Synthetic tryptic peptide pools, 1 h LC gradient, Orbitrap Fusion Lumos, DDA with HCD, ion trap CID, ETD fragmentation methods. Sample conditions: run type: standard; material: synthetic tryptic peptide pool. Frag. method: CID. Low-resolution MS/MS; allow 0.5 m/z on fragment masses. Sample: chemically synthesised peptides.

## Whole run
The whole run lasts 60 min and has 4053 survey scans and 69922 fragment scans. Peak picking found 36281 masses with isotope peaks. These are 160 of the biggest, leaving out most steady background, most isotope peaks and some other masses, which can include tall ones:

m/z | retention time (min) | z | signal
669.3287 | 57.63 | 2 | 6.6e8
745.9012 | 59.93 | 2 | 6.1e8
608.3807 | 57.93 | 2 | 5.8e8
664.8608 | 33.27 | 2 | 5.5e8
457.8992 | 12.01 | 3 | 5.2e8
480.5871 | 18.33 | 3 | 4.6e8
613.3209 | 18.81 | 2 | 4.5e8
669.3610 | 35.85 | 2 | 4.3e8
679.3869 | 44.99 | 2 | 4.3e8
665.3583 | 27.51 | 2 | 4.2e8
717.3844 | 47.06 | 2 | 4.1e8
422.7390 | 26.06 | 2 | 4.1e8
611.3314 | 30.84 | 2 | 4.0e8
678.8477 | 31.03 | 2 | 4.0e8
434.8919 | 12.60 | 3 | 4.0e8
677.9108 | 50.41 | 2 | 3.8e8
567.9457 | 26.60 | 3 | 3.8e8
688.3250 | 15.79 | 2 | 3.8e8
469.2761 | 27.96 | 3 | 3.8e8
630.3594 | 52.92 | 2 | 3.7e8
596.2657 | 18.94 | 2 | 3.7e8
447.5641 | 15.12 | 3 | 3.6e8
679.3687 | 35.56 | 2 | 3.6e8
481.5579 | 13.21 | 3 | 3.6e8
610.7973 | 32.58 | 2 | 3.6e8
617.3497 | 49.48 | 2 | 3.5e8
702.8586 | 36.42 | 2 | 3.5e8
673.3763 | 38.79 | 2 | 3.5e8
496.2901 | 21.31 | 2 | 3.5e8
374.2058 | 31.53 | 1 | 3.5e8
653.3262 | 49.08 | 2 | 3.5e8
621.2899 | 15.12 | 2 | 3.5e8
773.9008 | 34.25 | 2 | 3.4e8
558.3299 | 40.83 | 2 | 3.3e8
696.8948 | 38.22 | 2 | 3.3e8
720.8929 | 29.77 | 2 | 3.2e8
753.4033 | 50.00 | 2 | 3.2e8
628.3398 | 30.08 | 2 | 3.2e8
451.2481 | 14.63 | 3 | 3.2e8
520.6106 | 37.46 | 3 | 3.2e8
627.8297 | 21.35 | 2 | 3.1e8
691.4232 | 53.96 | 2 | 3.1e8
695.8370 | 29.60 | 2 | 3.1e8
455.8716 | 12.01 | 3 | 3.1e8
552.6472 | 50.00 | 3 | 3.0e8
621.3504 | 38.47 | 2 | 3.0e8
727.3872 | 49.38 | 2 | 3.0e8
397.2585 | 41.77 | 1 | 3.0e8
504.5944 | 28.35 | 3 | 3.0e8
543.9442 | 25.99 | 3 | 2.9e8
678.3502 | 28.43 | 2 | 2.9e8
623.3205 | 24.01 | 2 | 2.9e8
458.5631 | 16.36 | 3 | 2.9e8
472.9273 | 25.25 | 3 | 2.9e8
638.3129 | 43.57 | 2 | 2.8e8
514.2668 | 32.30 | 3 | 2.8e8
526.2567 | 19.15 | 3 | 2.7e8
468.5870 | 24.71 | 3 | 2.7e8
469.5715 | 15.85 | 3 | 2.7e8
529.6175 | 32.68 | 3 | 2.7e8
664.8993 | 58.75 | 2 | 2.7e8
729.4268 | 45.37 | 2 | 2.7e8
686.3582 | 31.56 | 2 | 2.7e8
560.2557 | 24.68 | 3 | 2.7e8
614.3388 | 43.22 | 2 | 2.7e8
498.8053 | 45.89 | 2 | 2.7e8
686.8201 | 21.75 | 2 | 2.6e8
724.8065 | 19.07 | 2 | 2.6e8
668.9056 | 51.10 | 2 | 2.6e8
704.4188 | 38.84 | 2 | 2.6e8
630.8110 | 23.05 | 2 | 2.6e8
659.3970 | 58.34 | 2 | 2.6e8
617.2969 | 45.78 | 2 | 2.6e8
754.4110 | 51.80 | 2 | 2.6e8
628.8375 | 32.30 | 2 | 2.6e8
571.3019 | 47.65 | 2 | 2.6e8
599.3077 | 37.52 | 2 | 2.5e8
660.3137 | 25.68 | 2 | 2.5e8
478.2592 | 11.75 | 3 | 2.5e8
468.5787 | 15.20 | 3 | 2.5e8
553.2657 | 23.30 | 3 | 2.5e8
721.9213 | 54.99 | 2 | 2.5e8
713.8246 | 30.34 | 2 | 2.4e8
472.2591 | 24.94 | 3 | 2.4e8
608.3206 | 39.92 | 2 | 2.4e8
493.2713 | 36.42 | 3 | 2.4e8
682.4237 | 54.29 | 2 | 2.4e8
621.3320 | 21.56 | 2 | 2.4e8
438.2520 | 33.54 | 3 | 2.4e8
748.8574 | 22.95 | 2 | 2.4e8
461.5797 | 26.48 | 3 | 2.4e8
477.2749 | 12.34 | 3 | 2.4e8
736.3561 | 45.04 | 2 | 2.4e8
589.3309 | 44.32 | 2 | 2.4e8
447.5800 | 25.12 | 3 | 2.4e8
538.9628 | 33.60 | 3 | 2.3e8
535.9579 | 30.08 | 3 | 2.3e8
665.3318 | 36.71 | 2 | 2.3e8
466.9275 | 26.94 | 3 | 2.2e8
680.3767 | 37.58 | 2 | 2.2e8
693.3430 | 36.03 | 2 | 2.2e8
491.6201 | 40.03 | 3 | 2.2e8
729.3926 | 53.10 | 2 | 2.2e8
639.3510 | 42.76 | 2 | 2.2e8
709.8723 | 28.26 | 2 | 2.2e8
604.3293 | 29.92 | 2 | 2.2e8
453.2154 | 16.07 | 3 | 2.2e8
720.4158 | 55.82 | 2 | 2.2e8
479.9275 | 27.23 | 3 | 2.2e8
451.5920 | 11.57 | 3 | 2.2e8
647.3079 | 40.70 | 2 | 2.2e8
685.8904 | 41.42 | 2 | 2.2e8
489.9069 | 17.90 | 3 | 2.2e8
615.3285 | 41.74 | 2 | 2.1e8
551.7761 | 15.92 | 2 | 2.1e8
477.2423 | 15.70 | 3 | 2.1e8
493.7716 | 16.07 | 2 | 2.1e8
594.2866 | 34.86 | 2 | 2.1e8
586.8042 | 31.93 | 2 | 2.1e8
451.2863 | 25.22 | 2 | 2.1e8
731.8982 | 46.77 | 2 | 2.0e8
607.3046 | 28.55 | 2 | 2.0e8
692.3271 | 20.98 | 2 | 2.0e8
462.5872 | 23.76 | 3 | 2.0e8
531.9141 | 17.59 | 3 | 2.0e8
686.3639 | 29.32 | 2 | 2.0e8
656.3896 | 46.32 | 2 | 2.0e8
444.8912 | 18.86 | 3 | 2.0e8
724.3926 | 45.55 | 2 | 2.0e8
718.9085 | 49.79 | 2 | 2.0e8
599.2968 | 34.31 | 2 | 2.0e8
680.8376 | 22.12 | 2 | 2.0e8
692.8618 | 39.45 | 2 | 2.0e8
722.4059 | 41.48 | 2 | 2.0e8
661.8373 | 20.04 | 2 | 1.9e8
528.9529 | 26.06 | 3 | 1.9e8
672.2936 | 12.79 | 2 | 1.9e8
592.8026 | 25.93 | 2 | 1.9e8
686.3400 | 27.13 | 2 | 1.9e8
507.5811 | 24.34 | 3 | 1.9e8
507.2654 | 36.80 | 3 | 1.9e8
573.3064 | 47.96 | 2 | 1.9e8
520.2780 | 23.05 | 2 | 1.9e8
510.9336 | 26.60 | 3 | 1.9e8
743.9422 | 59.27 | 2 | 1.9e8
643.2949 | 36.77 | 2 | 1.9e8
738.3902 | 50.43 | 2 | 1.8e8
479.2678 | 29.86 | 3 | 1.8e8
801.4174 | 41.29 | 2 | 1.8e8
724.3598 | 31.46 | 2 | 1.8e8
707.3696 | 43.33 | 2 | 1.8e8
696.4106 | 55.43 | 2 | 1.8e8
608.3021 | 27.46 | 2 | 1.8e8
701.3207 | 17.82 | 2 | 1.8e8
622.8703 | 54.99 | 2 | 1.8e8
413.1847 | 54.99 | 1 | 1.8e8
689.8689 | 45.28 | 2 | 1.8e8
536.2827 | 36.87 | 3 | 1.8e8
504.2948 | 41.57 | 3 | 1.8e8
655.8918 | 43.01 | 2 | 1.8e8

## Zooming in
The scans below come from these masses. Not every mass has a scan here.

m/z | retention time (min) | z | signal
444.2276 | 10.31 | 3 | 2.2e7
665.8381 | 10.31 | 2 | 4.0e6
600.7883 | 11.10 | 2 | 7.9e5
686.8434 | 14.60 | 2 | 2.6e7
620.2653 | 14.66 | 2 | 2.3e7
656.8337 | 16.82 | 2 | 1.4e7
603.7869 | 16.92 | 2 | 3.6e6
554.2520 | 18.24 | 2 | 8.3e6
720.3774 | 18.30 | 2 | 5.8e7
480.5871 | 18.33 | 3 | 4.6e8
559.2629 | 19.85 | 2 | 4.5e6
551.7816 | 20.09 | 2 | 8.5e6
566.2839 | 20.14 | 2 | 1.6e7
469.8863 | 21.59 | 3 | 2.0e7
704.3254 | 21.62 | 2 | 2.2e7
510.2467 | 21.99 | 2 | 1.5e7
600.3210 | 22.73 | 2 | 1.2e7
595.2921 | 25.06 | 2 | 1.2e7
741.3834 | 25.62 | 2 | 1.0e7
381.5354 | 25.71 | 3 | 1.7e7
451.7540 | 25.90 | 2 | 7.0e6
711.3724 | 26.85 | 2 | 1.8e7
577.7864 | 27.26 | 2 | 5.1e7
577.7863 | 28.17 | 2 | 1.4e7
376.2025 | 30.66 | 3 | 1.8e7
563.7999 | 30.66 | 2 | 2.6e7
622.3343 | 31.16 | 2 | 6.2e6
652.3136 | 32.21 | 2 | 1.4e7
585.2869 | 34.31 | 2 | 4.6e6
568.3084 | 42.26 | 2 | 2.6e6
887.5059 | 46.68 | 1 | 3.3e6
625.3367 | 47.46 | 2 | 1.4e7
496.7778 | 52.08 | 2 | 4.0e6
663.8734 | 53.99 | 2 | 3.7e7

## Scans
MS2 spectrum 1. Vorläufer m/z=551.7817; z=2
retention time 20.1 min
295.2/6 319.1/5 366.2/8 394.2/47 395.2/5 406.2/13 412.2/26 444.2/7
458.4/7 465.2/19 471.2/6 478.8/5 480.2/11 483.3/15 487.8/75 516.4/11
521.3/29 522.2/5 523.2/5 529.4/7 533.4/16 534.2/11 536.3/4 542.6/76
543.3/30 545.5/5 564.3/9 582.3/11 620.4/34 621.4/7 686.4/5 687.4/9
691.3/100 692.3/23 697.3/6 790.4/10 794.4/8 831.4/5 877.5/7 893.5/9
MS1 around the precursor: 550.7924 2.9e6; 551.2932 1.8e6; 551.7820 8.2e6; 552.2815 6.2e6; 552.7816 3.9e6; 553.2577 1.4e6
Peptide candidates:
  AGPSVAVDSSGR: 99%
Peak labels: 319.1 y3, 406.2 y4, 521.3 y5, 620.4 y6, 691.3 y7, 790.4 y8, 877.5 y9, 487.8 y10^2+, 516.4 y11^2+, 412.2 b5, 483.3 b6, 582.3 b7, 697.3 b8, 295.2 b4-H2O, 394.2 b5-H2O, 465.2 b6-H2O, 564.3 b7-H2O, 542.6 precursor-H2O^2+, 522.2 y5 M+1, 621.4 y6 M+1, 692.3 y7 M+1

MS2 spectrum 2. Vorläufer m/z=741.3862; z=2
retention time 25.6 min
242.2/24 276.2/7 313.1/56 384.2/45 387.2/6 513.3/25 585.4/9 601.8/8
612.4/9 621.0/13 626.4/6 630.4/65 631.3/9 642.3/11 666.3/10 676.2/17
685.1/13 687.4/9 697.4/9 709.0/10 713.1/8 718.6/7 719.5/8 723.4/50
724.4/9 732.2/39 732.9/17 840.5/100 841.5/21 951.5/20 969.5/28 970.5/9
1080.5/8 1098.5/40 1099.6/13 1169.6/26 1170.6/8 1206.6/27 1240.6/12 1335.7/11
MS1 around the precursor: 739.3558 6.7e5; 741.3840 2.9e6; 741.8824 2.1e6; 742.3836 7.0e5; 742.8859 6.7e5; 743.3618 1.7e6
Peptide candidates:
  [Acetyl]-AQAAEEPLPKEEK: 90%
Peak labels: 276.2 y2, 630.4 y5, 840.5 y7, 969.5 y8, 1098.5 y9, 1169.6 y10, 585.4 y10^2+, 1240.6 y11, 621.0 y11^2+, 685.1 y12^2+, 242.2 b2, 313.1 b3, 384.2 b4, 513.3 b5, 642.3 b6, 1206.6 b11, 1335.7 b12, 387.2 y3-H2O, 612.4 y5-H2O, 951.5 y8-H2O, 1080.5 y9-H2O, 732.2 precursor-H2O^2+, 631.3 y5 M+1, 841.5 y7 M+1, 970.5 y8 M+1, 1099.6 y9 M+1, 1170.6 y10 M+1

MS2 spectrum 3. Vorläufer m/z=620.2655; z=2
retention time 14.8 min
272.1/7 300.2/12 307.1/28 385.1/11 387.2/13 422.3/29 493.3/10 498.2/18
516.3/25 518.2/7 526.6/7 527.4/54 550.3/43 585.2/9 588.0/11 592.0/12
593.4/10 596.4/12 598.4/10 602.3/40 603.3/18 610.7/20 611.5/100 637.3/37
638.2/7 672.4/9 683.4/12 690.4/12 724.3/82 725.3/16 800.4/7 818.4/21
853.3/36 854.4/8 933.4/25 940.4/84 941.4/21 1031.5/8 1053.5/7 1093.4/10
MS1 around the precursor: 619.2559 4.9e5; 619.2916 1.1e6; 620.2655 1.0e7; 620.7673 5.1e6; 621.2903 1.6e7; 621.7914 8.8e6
Peptide candidates:
  ADISESSGADC[Carbamidomethyl]K: 99%
Peak labels: 307.1 y2, 422.3 y3, 493.3 y4, 550.3 y5, 637.3 y6, 724.3 y7, 853.3 y8, 940.4 y9, 1053.5 y10, 527.4 y10^2+, 300.2 b3, 387.2 b4, 516.3 b5, 690.4 b7, 818.4 b9, 933.4 b10, 1093.4 b11, 518.2 y10-H2O^2+, 498.2 b5-H2O, 585.2 b6-H2O, 672.4 b7-H2O, 800.4 b9-H2O, 272.1 a3, 611.5 precursor-H2O^2+, 638.2 y6 M+1, 725.3 y7 M+1, 854.4 y8 M+1, 941.4 y9 M+1

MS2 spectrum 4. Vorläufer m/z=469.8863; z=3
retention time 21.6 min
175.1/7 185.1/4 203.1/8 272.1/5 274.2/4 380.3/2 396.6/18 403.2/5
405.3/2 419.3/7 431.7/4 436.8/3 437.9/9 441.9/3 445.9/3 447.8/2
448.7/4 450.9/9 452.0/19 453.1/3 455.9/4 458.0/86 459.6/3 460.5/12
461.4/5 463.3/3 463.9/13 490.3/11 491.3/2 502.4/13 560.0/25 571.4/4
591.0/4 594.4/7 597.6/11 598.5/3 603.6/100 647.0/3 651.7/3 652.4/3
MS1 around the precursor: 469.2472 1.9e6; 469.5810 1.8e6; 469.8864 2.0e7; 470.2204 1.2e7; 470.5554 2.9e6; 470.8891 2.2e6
Peptide candidates:
  DSSDEDRISEVR: 99%
Peak labels: 274.2 y2, 490.3 y4, 380.3 y6^2+, 437.9 y7^2+, 502.4 y8^2+, 560.0 y9^2+, 603.6 y10^2+, 647.0 y11^2+, 203.1 b2, 185.1 b2-H2O, 272.1 b3-H2O, 450.9 b8-H2O^2+, 463.9 precursor-H2O^3+, 491.3 y4 M+1

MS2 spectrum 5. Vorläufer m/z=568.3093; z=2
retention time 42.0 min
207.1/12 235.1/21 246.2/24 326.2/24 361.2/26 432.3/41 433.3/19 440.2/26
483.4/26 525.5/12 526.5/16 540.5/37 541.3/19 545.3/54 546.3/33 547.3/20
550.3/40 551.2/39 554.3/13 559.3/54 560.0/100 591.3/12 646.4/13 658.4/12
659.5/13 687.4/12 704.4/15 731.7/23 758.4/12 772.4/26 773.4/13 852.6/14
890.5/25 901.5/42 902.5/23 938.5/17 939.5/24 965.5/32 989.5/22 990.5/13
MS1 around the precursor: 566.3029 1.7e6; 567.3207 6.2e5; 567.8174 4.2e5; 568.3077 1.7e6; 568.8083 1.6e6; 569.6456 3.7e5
Peptide candidates:
  FSENLLADVK: 99%
Peak labels: 246.2 y2, 361.2 y3, 432.3 y4, 545.3 y5, 658.4 y6, 772.4 y7, 901.5 y8, 235.1 b2, 591.3 b5, 704.4 b6, 890.5 b8, 989.5 b9, 687.4 b6-NH3, 758.4 b7-NH3, 207.1 a2, 559.3 precursor-H2O^2+, 773.4 y7 M+1, 902.5 y8 M+1, 990.5 b9 M+1

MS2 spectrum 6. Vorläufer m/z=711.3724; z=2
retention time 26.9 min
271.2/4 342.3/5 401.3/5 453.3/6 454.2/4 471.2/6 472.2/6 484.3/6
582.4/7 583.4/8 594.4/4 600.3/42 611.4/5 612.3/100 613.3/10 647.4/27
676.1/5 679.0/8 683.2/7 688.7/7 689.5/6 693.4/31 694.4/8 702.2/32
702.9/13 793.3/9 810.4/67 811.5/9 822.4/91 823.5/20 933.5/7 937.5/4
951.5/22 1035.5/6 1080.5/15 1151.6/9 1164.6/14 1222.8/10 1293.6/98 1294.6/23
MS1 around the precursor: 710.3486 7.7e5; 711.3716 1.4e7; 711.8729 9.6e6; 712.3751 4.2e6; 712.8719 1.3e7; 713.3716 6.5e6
Peptide candidates: unassigned

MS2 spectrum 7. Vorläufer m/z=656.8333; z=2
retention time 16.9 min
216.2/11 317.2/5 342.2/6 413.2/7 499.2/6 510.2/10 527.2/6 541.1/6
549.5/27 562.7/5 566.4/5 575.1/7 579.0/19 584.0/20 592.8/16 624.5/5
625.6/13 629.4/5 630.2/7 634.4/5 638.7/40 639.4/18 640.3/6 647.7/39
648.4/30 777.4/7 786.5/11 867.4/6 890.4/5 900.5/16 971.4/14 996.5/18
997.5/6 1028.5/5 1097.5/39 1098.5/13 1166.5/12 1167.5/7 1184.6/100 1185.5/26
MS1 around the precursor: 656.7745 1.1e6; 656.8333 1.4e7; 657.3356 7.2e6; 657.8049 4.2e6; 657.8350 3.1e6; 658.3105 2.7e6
Peptide candidates: none found

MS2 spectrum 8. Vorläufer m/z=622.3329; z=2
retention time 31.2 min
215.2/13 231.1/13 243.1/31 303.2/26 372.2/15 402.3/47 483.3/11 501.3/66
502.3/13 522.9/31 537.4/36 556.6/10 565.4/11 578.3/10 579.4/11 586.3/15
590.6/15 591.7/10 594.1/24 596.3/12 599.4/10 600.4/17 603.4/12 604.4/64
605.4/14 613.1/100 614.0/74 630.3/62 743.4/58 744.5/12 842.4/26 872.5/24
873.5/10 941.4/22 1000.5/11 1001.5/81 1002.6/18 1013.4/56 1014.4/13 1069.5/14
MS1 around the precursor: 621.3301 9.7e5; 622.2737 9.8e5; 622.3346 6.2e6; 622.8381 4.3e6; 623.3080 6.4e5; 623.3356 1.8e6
Peptide candidates:
  EEIEIEVVQR: 95%
Peak labels: 303.2 y2, 402.3 y3, 501.3 y4, 630.3 y5, 743.4 y6, 872.5 y7, 842.4 b7, 941.4 b8, 1069.5 b9, 596.3 b5-H2O, 231.1 a2, 586.3 a5, 372.2 b3 or y6^2+, 483.3 y4-H2O or b4-H2O, 613.1 precursor-H2O^2+, 502.3 y4 M+1, 744.5 y6 M+1, 873.5 y7 M+1

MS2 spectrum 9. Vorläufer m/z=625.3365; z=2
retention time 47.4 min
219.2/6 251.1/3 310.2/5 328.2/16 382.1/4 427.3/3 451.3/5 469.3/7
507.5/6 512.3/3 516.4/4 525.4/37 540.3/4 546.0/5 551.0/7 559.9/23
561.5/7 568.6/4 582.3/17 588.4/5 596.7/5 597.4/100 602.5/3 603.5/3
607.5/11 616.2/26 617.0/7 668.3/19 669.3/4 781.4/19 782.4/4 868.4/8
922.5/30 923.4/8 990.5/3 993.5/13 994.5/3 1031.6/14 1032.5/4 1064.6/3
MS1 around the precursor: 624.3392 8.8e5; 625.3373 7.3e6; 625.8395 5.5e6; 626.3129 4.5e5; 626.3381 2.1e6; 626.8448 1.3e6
Peptide candidates:
  GAKAPGWLSYSL: 99%
Peak labels: 219.2 y2, 382.1 y3, 469.3 y4, 582.3 y5, 922.5 y8, 993.5 y9, 561.5 y10^2+, 328.2 b4, 668.3 b7, 781.4 b8, 868.4 b9, 1031.6 b10, 559.9 b11^2+, 451.3 y4-H2O, 310.2 b4-H2O, 616.2 precursor-H2O^2+, 669.3 b7 M+1, 782.4 b8 M+1, 923.4 y8 M+1, 994.5 y9 M+1, 1032.5 b10 M+1

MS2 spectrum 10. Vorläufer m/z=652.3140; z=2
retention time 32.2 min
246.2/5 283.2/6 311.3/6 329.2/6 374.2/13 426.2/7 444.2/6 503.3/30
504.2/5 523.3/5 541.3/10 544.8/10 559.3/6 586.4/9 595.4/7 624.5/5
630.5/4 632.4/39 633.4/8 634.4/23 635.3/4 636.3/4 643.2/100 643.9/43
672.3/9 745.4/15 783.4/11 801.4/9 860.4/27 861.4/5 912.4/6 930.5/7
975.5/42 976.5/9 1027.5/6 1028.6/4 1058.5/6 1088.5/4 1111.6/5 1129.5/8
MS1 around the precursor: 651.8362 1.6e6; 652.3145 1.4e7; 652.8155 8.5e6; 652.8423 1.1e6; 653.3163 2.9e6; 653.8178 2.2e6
Peptide candidates:
  GGTLDDLEEQAR: 99%
Peak labels: 246.2 y2, 374.2 y3, 503.3 y4, 632.4 y5, 745.4 y6, 860.4 y7, 975.5 y8, 1088.5 y9, 544.8 y9^2+, 595.4 y10^2+, 329.2 b4, 444.2 b5, 559.3 b6, 672.3 b7, 801.4 b8, 930.5 b9, 1058.5 b10, 1129.5 b11, 586.4 y10-H2O^2+, 311.3 b4-H2O, 426.2 b5-H2O, 541.3 b6-H2O, 783.4 b8-H2O, 912.4 b9-H2O, 1111.6 b11-H2O, 643.2 precursor-H2O^2+, 504.2 y4 M+1, 633.4 y5 M+1, 861.4 y7 M+1, 976.5 y8 M+1

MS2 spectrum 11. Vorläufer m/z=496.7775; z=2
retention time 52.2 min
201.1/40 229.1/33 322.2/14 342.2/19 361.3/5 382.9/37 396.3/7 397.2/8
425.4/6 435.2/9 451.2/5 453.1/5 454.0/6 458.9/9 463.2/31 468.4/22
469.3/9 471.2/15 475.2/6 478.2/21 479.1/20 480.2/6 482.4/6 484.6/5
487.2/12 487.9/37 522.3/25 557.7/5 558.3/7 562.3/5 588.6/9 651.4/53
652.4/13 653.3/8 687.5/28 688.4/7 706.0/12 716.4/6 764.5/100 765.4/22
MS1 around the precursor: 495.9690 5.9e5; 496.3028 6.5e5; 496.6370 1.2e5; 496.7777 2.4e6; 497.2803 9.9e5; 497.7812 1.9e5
Peptide candidates:
  DIIESIFR: 99%
Peak labels: 322.2 y2, 435.2 y3, 522.3 y4, 651.4 y5, 764.5 y6, 382.9 y6^2+, 229.1 b2, 342.2 b3, 471.2 b4, 558.3 b5, 453.1 b4-H2O, 201.1 a2, 487.9 precursor-H2O^2+, 652.4 y5 M+1, 765.4 y6 M+1

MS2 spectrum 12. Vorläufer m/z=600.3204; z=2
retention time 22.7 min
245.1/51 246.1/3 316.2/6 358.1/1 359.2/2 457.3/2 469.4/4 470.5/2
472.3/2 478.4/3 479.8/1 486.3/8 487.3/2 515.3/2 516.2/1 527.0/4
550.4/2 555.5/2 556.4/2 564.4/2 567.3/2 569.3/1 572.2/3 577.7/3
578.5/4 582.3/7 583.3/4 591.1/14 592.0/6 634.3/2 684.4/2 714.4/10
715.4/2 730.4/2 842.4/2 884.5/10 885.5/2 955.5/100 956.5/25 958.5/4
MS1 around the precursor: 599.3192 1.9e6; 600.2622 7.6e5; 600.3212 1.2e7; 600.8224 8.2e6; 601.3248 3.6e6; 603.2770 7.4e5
Peptide candidates:
  KAASQPTSLAPE: 99%
Peak labels: 245.1 y2, 316.2 y3, 714.4 y7, 842.4 y8, 486.3 b5, 684.4 b7, 884.5 b9, 955.5 b10, 591.1 precursor-H2O^2+, 487.3 b5 M+1, 715.4 y7 M+1, 885.5 b9 M+1, 956.5 b10 M+1

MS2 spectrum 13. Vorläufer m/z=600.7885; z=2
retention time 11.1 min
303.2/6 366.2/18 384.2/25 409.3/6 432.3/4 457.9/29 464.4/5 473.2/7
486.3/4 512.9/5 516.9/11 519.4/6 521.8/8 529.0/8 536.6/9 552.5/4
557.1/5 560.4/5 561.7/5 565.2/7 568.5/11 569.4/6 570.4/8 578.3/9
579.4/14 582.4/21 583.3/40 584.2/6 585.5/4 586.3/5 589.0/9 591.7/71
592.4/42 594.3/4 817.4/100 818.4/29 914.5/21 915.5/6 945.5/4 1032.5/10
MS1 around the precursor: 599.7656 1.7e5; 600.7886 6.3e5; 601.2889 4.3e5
Peptide candidates:
  ASQPPNSSEAGR: 99%
Peak labels: 303.2 y3, 432.3 y4, 519.4 y5, 817.4 y8, 409.3 y8^2+, 914.5 y9, 457.9 y9^2+, 521.8 y10^2+, 565.2 y11^2+, 384.2 b4, 366.2 b4-H2O, 464.4 b5-NH3, 578.3 b6-NH3, 591.7 precursor-H2O^2+, 818.4 y8 M+1, 915.5 y9 M+1

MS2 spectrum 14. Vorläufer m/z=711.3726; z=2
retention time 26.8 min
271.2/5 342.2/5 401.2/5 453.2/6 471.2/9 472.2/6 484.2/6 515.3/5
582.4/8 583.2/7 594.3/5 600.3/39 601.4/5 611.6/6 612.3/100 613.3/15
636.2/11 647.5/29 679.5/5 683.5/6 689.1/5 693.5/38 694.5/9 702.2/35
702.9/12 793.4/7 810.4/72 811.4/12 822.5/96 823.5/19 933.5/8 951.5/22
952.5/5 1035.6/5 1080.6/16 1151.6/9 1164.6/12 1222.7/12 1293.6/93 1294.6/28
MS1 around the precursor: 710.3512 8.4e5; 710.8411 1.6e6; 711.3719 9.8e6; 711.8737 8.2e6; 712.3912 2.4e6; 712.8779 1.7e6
Peptide candidates: no peptide assigned

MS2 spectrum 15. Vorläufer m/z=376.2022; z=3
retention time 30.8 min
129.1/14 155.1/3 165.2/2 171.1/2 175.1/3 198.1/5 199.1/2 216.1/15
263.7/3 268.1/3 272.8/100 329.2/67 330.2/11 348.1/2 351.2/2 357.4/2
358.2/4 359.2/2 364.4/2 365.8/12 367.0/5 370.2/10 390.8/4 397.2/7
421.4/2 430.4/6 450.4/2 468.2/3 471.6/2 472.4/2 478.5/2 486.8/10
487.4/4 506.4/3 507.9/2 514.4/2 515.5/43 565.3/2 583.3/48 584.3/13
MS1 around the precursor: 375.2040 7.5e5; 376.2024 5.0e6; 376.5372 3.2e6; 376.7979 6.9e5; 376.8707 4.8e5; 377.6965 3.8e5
Peptide candidates:
  PGLEADSKPGR: 99%
Peak labels: 175.1 y1, 329.2 y3, 272.8 y5^2+, 365.8 y7^2+, 430.4 y8^2+, 486.8 y9^2+, 515.5 y10^2+, 155.1 b2, 268.1 b3, 397.2 b4, 468.2 b5, 583.3 b6, 263.7 y5-H2O^2+, 565.3 b6-H2O, 370.2 precursor-H2O^3+, 584.3 b6 M+1

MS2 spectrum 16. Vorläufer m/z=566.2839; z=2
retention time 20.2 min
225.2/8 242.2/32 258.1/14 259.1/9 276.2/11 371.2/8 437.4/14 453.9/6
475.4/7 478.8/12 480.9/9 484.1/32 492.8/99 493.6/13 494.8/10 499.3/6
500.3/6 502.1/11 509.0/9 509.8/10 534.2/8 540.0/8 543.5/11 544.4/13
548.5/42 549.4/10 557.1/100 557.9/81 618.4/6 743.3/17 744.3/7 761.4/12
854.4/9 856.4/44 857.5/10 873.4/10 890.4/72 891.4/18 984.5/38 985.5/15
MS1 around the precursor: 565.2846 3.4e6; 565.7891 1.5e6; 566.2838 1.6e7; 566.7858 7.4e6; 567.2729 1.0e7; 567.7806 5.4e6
Peptide candidates:
  LQEKEDLQE: 99%
Peak labels: 276.2 y2, 761.4 y6, 890.4 y7, 509.8 y8^2+, 242.2 b2, 371.2 b3, 499.3 b4, 743.3 b6, 856.4 b7, 984.5 b8, 492.8 b8^2+, 258.1 y2-H2O, 873.4 y7-NH3, 225.2 b2-NH3, 557.1 precursor-H2O^2+, 857.5 b7 M+1, 891.4 y7 M+1, 985.5 b8 M+1

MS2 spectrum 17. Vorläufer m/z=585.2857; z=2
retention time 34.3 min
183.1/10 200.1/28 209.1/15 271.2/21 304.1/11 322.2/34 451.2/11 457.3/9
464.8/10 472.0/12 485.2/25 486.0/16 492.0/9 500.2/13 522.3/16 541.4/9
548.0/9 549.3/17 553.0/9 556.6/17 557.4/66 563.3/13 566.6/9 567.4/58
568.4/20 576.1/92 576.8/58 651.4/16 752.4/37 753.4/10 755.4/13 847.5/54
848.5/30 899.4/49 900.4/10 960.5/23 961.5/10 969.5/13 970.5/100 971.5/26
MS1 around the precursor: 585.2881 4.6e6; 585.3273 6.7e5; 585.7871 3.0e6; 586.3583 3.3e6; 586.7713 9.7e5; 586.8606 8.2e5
Peptide candidates:
  AQAFTEAFER: 99%
Peak labels: 304.1 y2, 451.2 y3, 522.3 y4, 651.4 y5, 752.4 y6, 899.4 y7, 970.5 y8, 200.1 b2, 271.2 b3, 183.1 b2-NH3, 576.1 precursor-H2O^2+, 753.4 y6 M+1, 900.4 y7 M+1, 971.5 y8 M+1

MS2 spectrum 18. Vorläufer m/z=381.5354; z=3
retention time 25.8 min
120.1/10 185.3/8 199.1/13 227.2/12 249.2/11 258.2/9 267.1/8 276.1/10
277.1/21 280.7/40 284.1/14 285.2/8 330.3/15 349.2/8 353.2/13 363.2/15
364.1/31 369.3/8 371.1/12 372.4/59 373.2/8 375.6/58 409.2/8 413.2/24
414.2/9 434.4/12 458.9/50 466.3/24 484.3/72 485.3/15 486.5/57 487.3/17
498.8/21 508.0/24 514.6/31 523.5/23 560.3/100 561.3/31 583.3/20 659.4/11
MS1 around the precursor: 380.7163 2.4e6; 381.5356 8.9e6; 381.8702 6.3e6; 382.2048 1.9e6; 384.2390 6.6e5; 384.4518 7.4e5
Peptide candidates:
  PEGSLVFHEK: 99%
Peak labels: 276.1 y2, 413.2 y3, 560.3 y4, 280.7 y4^2+, 659.4 y5, 330.3 y5^2+, 458.9 y8^2+, 523.5 y9^2+, 227.2 b2, 284.1 b3, 371.1 b4, 484.3 b5, 583.3 b6, 434.4 b8^2+, 498.8 b9^2+, 267.1 b3-NH3, 353.2 b4-H2O, 466.3 b5-H2O, 199.1 a2, 258.2 y2-H2O or y6^3+, 375.6 precursor-H2O^3+, 120.1 immonium F, 414.2 y3 M+1, 485.3 b5 M+1, 561.3 y4 M+1

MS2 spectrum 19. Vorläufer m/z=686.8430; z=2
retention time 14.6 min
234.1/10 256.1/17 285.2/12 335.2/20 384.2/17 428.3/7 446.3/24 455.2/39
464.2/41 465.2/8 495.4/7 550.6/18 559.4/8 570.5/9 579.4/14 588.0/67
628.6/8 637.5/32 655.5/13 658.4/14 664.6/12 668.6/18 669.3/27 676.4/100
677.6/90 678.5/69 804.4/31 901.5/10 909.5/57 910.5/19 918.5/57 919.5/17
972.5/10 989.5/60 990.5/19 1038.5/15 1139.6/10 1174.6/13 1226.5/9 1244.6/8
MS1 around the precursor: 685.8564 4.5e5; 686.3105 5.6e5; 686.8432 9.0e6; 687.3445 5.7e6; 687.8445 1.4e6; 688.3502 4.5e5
Peptide candidates:
  [Acetyl]-GVGQANKPDETSK: 90%
Peak labels: 234.1 y2, 335.2 y3, 464.2 y4, 579.4 y5, 676.4 y6, 804.4 y7, 918.5 y8, 989.5 y9, 495.4 y9^2+, 559.4 y10^2+, 1174.6 y11, 588.0 y11^2+, 637.5 y12^2+, 256.1 b3, 384.2 b4, 455.2 b5, 909.5 b9, 1038.5 b10, 1139.6 b11, 570.5 b11^2+, 1226.5 b12, 446.3 y4-H2O, 658.4 y6-H2O, 901.5 y8-NH3, 972.5 y9-NH3, 669.3 a7, 677.6 precursor-H2O^2+, 465.2 y4 M+1, 910.5 b9 M+1, 919.5 y8 M+1, 990.5 y9 M+1

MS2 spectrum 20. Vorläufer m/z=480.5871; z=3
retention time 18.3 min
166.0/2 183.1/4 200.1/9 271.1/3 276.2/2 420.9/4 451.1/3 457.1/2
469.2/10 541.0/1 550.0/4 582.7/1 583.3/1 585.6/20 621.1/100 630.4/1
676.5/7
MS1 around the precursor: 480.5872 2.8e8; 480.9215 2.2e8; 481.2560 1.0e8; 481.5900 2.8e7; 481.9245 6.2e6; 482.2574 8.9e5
Relative to scan 2, this peptide measures about 42.02 Da lighter. The peaks in common include scan 2's y2, y5, y10^2+ and y11^2+. Shifted by that mass: scan 2's b2 to 200.1, b3 to 271.1.
Peptide candidates:
  AQAAEEPLPKEEK: 99%
Peak labels: 276.2 y2, 630.4 y5, 420.9 y7^2+, 550.0 y9^2+, 585.6 y10^2+, 621.1 y11^2+, 457.1 y12^3+, 200.1 b2, 271.1 b3, 183.1 b2-NH3

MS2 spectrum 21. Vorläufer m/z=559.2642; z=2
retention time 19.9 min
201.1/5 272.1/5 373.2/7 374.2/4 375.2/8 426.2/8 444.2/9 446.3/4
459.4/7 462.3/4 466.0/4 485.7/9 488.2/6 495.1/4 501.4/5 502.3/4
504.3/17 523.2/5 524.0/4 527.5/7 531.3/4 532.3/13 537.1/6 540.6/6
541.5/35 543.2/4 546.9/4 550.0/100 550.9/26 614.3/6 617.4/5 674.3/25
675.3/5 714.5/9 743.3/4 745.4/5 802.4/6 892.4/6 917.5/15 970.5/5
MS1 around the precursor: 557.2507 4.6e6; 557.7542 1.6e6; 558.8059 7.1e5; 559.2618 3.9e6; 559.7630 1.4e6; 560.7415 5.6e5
Peptide candidates:
  AEDGAGLEARE: 99%
Peak labels: 375.2 y3, 504.3 y4, 617.4 y5, 674.3 y6, 745.4 y7, 802.4 y8, 917.5 y9, 459.4 y9^2+, 201.1 b2, 373.2 b4, 444.2 b5, 614.3 b7, 743.3 b8, 970.5 b10, 485.7 b10^2+, 426.2 b5-H2O, 550.0 precursor-H2O^2+, 675.3 y6 M+1

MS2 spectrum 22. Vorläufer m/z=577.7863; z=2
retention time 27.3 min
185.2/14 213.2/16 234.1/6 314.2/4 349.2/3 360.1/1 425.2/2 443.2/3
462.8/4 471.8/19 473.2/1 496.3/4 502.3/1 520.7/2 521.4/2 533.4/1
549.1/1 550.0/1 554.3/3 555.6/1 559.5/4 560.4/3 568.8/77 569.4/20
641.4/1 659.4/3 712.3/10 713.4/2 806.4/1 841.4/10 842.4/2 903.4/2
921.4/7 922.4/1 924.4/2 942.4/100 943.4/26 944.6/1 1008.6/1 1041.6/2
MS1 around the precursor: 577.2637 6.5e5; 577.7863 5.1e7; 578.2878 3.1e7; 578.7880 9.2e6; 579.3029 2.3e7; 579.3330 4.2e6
Peptide candidates:
  LVTEESFDSK: 99%
Peak labels: 234.1 y2, 349.2 y3, 496.3 y4, 712.3 y6, 841.4 y7, 942.4 y8, 471.8 y8^2+, 1041.6 y9, 521.4 y9^2+, 213.2 b2, 314.2 b3, 443.2 b4, 659.4 b6, 806.4 b7, 921.4 b8, 924.4 y8-H2O, 462.8 y8-H2O^2+, 425.2 b4-H2O, 554.3 b5-H2O, 641.4 b6-H2O, 903.4 b8-H2O, 185.2 a2, 568.8 precursor-H2O^2+, 713.4 y6 M+1, 842.4 y7 M+1, 922.4 b8 M+1, 943.4 y8 M+1

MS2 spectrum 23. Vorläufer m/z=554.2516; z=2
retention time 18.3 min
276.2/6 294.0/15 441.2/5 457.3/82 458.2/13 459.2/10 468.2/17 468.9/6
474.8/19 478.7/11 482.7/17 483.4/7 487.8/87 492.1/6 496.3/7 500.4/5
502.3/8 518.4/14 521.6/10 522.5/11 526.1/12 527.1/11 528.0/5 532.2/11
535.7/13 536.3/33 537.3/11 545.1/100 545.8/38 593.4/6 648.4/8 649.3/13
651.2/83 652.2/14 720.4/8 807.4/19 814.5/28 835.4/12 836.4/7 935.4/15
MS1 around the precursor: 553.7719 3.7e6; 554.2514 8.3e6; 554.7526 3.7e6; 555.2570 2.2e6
Peptide candidates:
  ATQRPPYC[Carbamidomethyl]D: 99%
Peak labels: 294.0 y2, 651.2 y5, 807.4 y6, 935.4 y7, 468.2 y7^2+, 457.3 b4, 814.5 b7, 487.8 b8^2+, 276.2 y2-H2O, 536.3 b5-H2O, 545.1 precursor-H2O^2+, 458.2 b4 M+1, 652.2 y5 M+1

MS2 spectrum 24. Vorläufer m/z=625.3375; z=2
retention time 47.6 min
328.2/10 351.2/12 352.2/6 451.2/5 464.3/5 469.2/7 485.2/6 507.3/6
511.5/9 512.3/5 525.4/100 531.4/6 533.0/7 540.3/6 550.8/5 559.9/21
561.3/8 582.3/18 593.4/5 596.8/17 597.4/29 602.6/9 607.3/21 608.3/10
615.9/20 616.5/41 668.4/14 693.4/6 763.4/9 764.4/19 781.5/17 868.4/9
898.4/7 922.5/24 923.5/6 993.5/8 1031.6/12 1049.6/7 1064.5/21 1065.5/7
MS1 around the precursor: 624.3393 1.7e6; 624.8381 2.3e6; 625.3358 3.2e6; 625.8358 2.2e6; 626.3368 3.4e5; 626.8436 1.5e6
The same precursor as scan 9 and at about the same time. Recurring here: scan 9's b9, b10, b11^2+, y4, y5, y8, y9 and y10^2+.
Peptide candidates:
  GAKAPGWLSYSL: 99%
Peak labels: 469.2 y4, 582.3 y5, 922.5 y8, 993.5 y9, 561.3 y10^2+, 596.8 y11^2+, 328.2 b4, 668.4 b7, 781.5 b8, 868.4 b9, 1031.6 b10, 559.9 b11^2+, 451.2 y4-H2O, 464.3 b6-H2O, 763.4 b8-H2O, 764.4 b8-NH3, 616.5 precursor-H2O^2+, 923.5 y8 M+1

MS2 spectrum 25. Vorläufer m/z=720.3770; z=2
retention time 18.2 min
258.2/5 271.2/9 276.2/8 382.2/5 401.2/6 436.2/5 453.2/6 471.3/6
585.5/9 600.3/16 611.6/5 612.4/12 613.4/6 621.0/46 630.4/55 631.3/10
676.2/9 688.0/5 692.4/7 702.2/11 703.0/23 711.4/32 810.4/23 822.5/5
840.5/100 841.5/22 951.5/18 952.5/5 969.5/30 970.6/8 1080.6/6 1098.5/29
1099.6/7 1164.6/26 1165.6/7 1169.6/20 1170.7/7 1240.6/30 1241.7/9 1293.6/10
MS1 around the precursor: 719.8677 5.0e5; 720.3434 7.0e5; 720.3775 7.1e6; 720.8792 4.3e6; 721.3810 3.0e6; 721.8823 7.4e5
Same neutral mass as scan 20, in a different charge state and at about the same time. Shared peaks include that scan's b3, y2, y5, y10^2+ and y11^2+.
Peptide candidates:
  AQAAEEPLPKEEK: 99%
Peak labels: 276.2 y2, 630.4 y5, 840.5 y7, 969.5 y8, 1098.5 y9, 1169.6 y10, 585.5 y10^2+, 1240.6 y11, 621.0 y11^2+, 271.2 b3, 471.3 b5, 600.3 b6, 810.4 b8, 1164.6 b11, 1293.6 b12, 258.2 y2-H2O, 612.4 y5-H2O, 822.5 y7-H2O, 951.5 y8-H2O, 1080.6 y9-H2O, 453.2 b5-H2O, 711.4 precursor-H2O^2+, 631.3 y5 M+1, 841.5 y7 M+1, 970.6 y8 M+1, 1099.6 y9 M+1, 1165.6 b11 M+1, 1170.7 y10 M+1, 1241.7 y11 M+1

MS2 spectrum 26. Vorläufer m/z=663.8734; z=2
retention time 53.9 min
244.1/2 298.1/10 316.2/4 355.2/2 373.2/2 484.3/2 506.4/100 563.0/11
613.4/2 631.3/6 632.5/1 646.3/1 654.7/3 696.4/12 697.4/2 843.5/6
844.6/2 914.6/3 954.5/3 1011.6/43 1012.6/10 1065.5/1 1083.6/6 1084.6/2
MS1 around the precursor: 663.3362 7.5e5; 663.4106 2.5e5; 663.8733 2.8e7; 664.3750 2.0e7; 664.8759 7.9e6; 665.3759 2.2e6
Peptide candidates:
  DSLPAFPLLEPK: 99%
Peak labels: 244.1 y2, 373.2 y3, 696.4 y6, 843.5 y7, 914.6 y8, 1011.6 y9, 506.4 y9^2+, 563.0 y10^2+, 316.2 b3, 484.3 b5, 631.3 b6, 954.5 b9, 1083.6 b10, 355.2 y3-H2O, 298.1 b3-H2O, 613.4 b6-H2O, 1065.5 b10-H2O, 632.5 b6 M+1, 697.4 y6 M+1, 844.6 y7 M+1, 1012.6 y9 M+1, 1084.6 b10 M+1

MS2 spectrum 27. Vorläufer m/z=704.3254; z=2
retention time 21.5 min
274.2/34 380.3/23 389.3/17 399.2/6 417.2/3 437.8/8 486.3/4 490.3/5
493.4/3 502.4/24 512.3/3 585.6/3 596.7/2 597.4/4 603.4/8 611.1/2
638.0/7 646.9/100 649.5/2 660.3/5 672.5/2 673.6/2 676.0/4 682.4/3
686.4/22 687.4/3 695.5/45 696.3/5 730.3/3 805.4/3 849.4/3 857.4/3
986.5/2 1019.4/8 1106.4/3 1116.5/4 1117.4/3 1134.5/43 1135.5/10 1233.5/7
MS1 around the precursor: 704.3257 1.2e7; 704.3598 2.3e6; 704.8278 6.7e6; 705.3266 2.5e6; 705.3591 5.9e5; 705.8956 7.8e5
The same neutral mass as scan 4, in a different charge state and at about the same time. Recurring here: scan 4's y2, y4, y6^2+, y7^2+, y8^2+ and y11^2+.
Peptide candidates:
  DSSDEDRISEVR: 99%
Peak labels: 274.2 y2, 490.3 y4, 603.4 y5, 380.3 y6^2+, 437.8 y7^2+, 502.4 y8^2+, 646.9 y11^2+, 805.4 b7, 1134.5 b10, 1233.5 b11, 857.4 y7-NH3, 986.5 y8-NH3, 1116.5 b10-H2O, 1106.4 a10, 695.5 precursor-H2O^2+, 1135.5 b10 M+1

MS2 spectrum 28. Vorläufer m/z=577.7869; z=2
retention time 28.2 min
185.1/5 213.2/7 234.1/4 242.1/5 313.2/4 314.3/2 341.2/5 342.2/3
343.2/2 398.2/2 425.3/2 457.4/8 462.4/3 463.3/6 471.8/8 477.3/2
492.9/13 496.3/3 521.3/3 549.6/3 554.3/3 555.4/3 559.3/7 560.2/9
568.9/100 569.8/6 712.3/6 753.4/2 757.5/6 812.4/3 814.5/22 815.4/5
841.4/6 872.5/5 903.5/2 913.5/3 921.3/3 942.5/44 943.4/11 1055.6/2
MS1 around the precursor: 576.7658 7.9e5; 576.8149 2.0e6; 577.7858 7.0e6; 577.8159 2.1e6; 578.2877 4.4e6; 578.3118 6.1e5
Same precursor as scan 22. Shared peaks include scan 22's b8, y2, y4, y6, y7, y8, y8^2+ and y9^2+.
Peptide candidates:
  LVTEESFDSK: 99%
Peak labels: 234.1 y2, 496.3 y4, 712.3 y6, 841.4 y7, 942.5 y8, 471.8 y8^2+, 521.3 y9^2+, 213.2 b2, 314.3 b3, 921.3 b8, 425.3 b4-H2O, 554.3 b5-H2O, 903.5 b8-H2O, 185.1 a2, 568.9 precursor-H2O^2+, 943.4 y8 M+1

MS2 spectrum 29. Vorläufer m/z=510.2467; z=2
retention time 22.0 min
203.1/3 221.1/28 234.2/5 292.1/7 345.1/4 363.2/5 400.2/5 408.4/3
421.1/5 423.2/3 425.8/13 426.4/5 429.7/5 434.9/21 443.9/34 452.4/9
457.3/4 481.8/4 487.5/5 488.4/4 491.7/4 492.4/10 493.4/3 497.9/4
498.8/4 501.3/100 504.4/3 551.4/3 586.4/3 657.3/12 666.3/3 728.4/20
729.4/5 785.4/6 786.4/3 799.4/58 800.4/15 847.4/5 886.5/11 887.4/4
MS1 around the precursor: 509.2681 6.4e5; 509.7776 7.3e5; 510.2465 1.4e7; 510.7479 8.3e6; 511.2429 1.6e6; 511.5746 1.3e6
Peptide candidates:
  TALHYAAASD: 99%
Peak labels: 221.1 y2, 292.1 y3, 363.2 y4, 847.4 y8, 423.2 b4, 586.4 b5, 657.3 b6, 728.4 b7, 799.4 b8, 886.5 b9, 443.9 b9^2+, 203.1 y2-H2O, 345.1 y4-H2O, 434.9 b9-H2O^2+, 501.3 precursor-H2O^2+, 729.4 b7 M+1, 800.4 b8 M+1, 887.4 b9 M+1

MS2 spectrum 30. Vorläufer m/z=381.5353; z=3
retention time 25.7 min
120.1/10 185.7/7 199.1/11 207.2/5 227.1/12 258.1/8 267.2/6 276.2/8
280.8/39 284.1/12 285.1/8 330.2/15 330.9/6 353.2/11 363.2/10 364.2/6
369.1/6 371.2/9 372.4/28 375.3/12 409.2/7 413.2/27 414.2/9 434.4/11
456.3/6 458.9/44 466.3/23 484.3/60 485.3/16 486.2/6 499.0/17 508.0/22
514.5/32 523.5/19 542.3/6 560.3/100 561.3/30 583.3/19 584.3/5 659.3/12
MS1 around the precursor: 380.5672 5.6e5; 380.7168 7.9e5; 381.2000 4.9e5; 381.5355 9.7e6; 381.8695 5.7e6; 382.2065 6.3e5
Same precursor as scan 18 and at about the same time. Shared peaks include scan 18's y2, y3, y4, y4^2+, y5, y5^2+, y8^2+ and y9^2+.
Peptide candidates:
  PEGSLVFHEK: 99%
Peak labels: 276.2 y2, 413.2 y3, 207.2 y3^2+, 560.3 y4, 280.8 y4^2+, 659.3 y5, 330.2 y5^2+, 458.9 y8^2+, 523.5 y9^2+, 227.1 b2, 284.1 b3, 371.2 b4, 484.3 b5, 583.3 b6, 434.4 b8^2+, 499.0 b9^2+, 542.3 y4-H2O, 353.2 b4-H2O, 199.1 a2, 258.1 y2-H2O or y6^3+, 120.1 immonium F, 414.2 y3 M+1, 485.3 b5 M+1, 561.3 y4 M+1, 584.3 b6 M+1

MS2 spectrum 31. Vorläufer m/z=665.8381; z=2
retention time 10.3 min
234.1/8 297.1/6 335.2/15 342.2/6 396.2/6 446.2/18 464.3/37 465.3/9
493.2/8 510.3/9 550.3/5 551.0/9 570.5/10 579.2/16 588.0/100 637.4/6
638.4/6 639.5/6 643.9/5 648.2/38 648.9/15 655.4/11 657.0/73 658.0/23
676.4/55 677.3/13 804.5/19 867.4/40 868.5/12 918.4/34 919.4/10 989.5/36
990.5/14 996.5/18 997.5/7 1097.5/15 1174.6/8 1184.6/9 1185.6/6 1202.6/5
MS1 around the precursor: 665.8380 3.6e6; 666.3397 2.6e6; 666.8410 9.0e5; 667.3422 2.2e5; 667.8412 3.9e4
Compared with scan 19, this peptide measures about 42.01 Da lighter. Recurring here: that scan's y4, y5, y6, y7, y8, y9, y11 and y11^2+. Moved by the same mass: that scan's b4 to 342.2, b9 to 867.4, b10 to 996.5, b11 to 1097.5, b12 to 1184.6.
Peptide candidates:
  GVGQANKPDETSK: 99%
Peak labels: 234.1 y2, 335.2 y3, 464.3 y4, 579.2 y5, 676.4 y6, 804.5 y7, 918.4 y8, 989.5 y9, 1174.6 y11, 588.0 y11^2+, 342.2 b4, 655.4 b7, 867.4 b9, 996.5 b10, 1097.5 b11, 1184.6 b12, 446.2 y4-H2O, 550.3 y10-H2O^2+, 396.2 b5-NH3, 510.3 b6-NH3, 638.4 b7-NH3, 657.0 precursor-H2O^2+, 465.3 y4 M+1, 677.3 y6 M+1, 868.5 b9 M+1, 919.4 y8 M+1, 990.5 y9 M+1, 997.5 b10 M+1, 1185.6 b12 M+1

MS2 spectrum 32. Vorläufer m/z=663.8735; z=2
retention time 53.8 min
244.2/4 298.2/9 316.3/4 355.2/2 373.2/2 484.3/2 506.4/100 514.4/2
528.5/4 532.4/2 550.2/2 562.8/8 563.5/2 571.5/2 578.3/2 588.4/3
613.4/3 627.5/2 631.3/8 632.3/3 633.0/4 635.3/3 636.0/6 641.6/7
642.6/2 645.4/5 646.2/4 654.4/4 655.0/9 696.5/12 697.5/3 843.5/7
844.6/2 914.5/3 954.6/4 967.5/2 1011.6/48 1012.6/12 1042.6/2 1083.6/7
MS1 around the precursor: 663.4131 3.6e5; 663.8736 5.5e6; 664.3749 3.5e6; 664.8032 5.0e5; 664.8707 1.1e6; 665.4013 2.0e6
Same precursor as scan 26 and at about the same time. Shared peaks include scan 26's y2, y3, y6, y7, y8, y9, y9^2+ and y10^2+.
Peptide candidates:
  DSLPAFPLLEPK: 99%
Peak labels: 244.2 y2, 373.2 y3, 696.5 y6, 843.5 y7, 914.5 y8, 1011.6 y9, 506.4 y9^2+, 562.8 y10^2+, 316.3 b3, 484.3 b5, 631.3 b6, 954.6 b9, 1083.6 b10, 355.2 y3-H2O, 298.2 b3-H2O, 613.4 b6-H2O, 655.0 precursor-H2O^2+, 632.3 b6 M+1, 697.5 y6 M+1, 844.6 y7 M+1, 1012.6 y9 M+1

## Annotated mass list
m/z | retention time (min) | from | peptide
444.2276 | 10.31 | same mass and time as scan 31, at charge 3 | GVGQANKPDETSK
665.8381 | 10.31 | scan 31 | GVGQANKPDETSK
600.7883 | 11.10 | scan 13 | ASQPPNSSEAGR
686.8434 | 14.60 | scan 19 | [Acetyl]-GVGQANKPDETSK
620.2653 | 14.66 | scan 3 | ADISESSGADC[Carbamidomethyl]K
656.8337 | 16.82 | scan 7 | unlabelled
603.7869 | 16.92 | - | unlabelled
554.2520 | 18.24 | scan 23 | ATQRPPYC[Carbamidomethyl]D
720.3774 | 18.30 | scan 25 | AQAAEEPLPKEEK
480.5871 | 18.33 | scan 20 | AQAAEEPLPKEEK
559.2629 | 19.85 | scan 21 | AEDGAGLEARE
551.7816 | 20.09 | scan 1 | AGPSVAVDSSGR
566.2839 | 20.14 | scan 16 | LQEKEDLQE
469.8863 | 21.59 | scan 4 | DSSDEDRISEVR
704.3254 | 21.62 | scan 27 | DSSDEDRISEVR
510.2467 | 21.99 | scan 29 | TALHYAAASD
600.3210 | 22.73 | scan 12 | KAASQPTSLAPE
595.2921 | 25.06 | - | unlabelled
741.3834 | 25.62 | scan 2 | [Acetyl]-AQAAEEPLPKEEK
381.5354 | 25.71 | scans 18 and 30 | PEGSLVFHEK
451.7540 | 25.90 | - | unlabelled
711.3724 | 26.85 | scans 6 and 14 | unlabelled
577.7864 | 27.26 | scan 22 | LVTEESFDSK
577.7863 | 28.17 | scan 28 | LVTEESFDSK
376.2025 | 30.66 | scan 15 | PGLEADSKPGR
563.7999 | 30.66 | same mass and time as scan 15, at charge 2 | PGLEADSKPGR
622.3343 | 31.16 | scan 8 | EEIEIEVVQR
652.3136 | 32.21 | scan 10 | GGTLDDLEEQAR
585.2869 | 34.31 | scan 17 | AQAFTEAFER
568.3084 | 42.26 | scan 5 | FSENLLADVK
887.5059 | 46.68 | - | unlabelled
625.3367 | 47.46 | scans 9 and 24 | GAKAPGWLSYSL
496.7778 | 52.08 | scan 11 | DIIESIFR
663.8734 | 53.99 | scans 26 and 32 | DSLPAFPLLEPK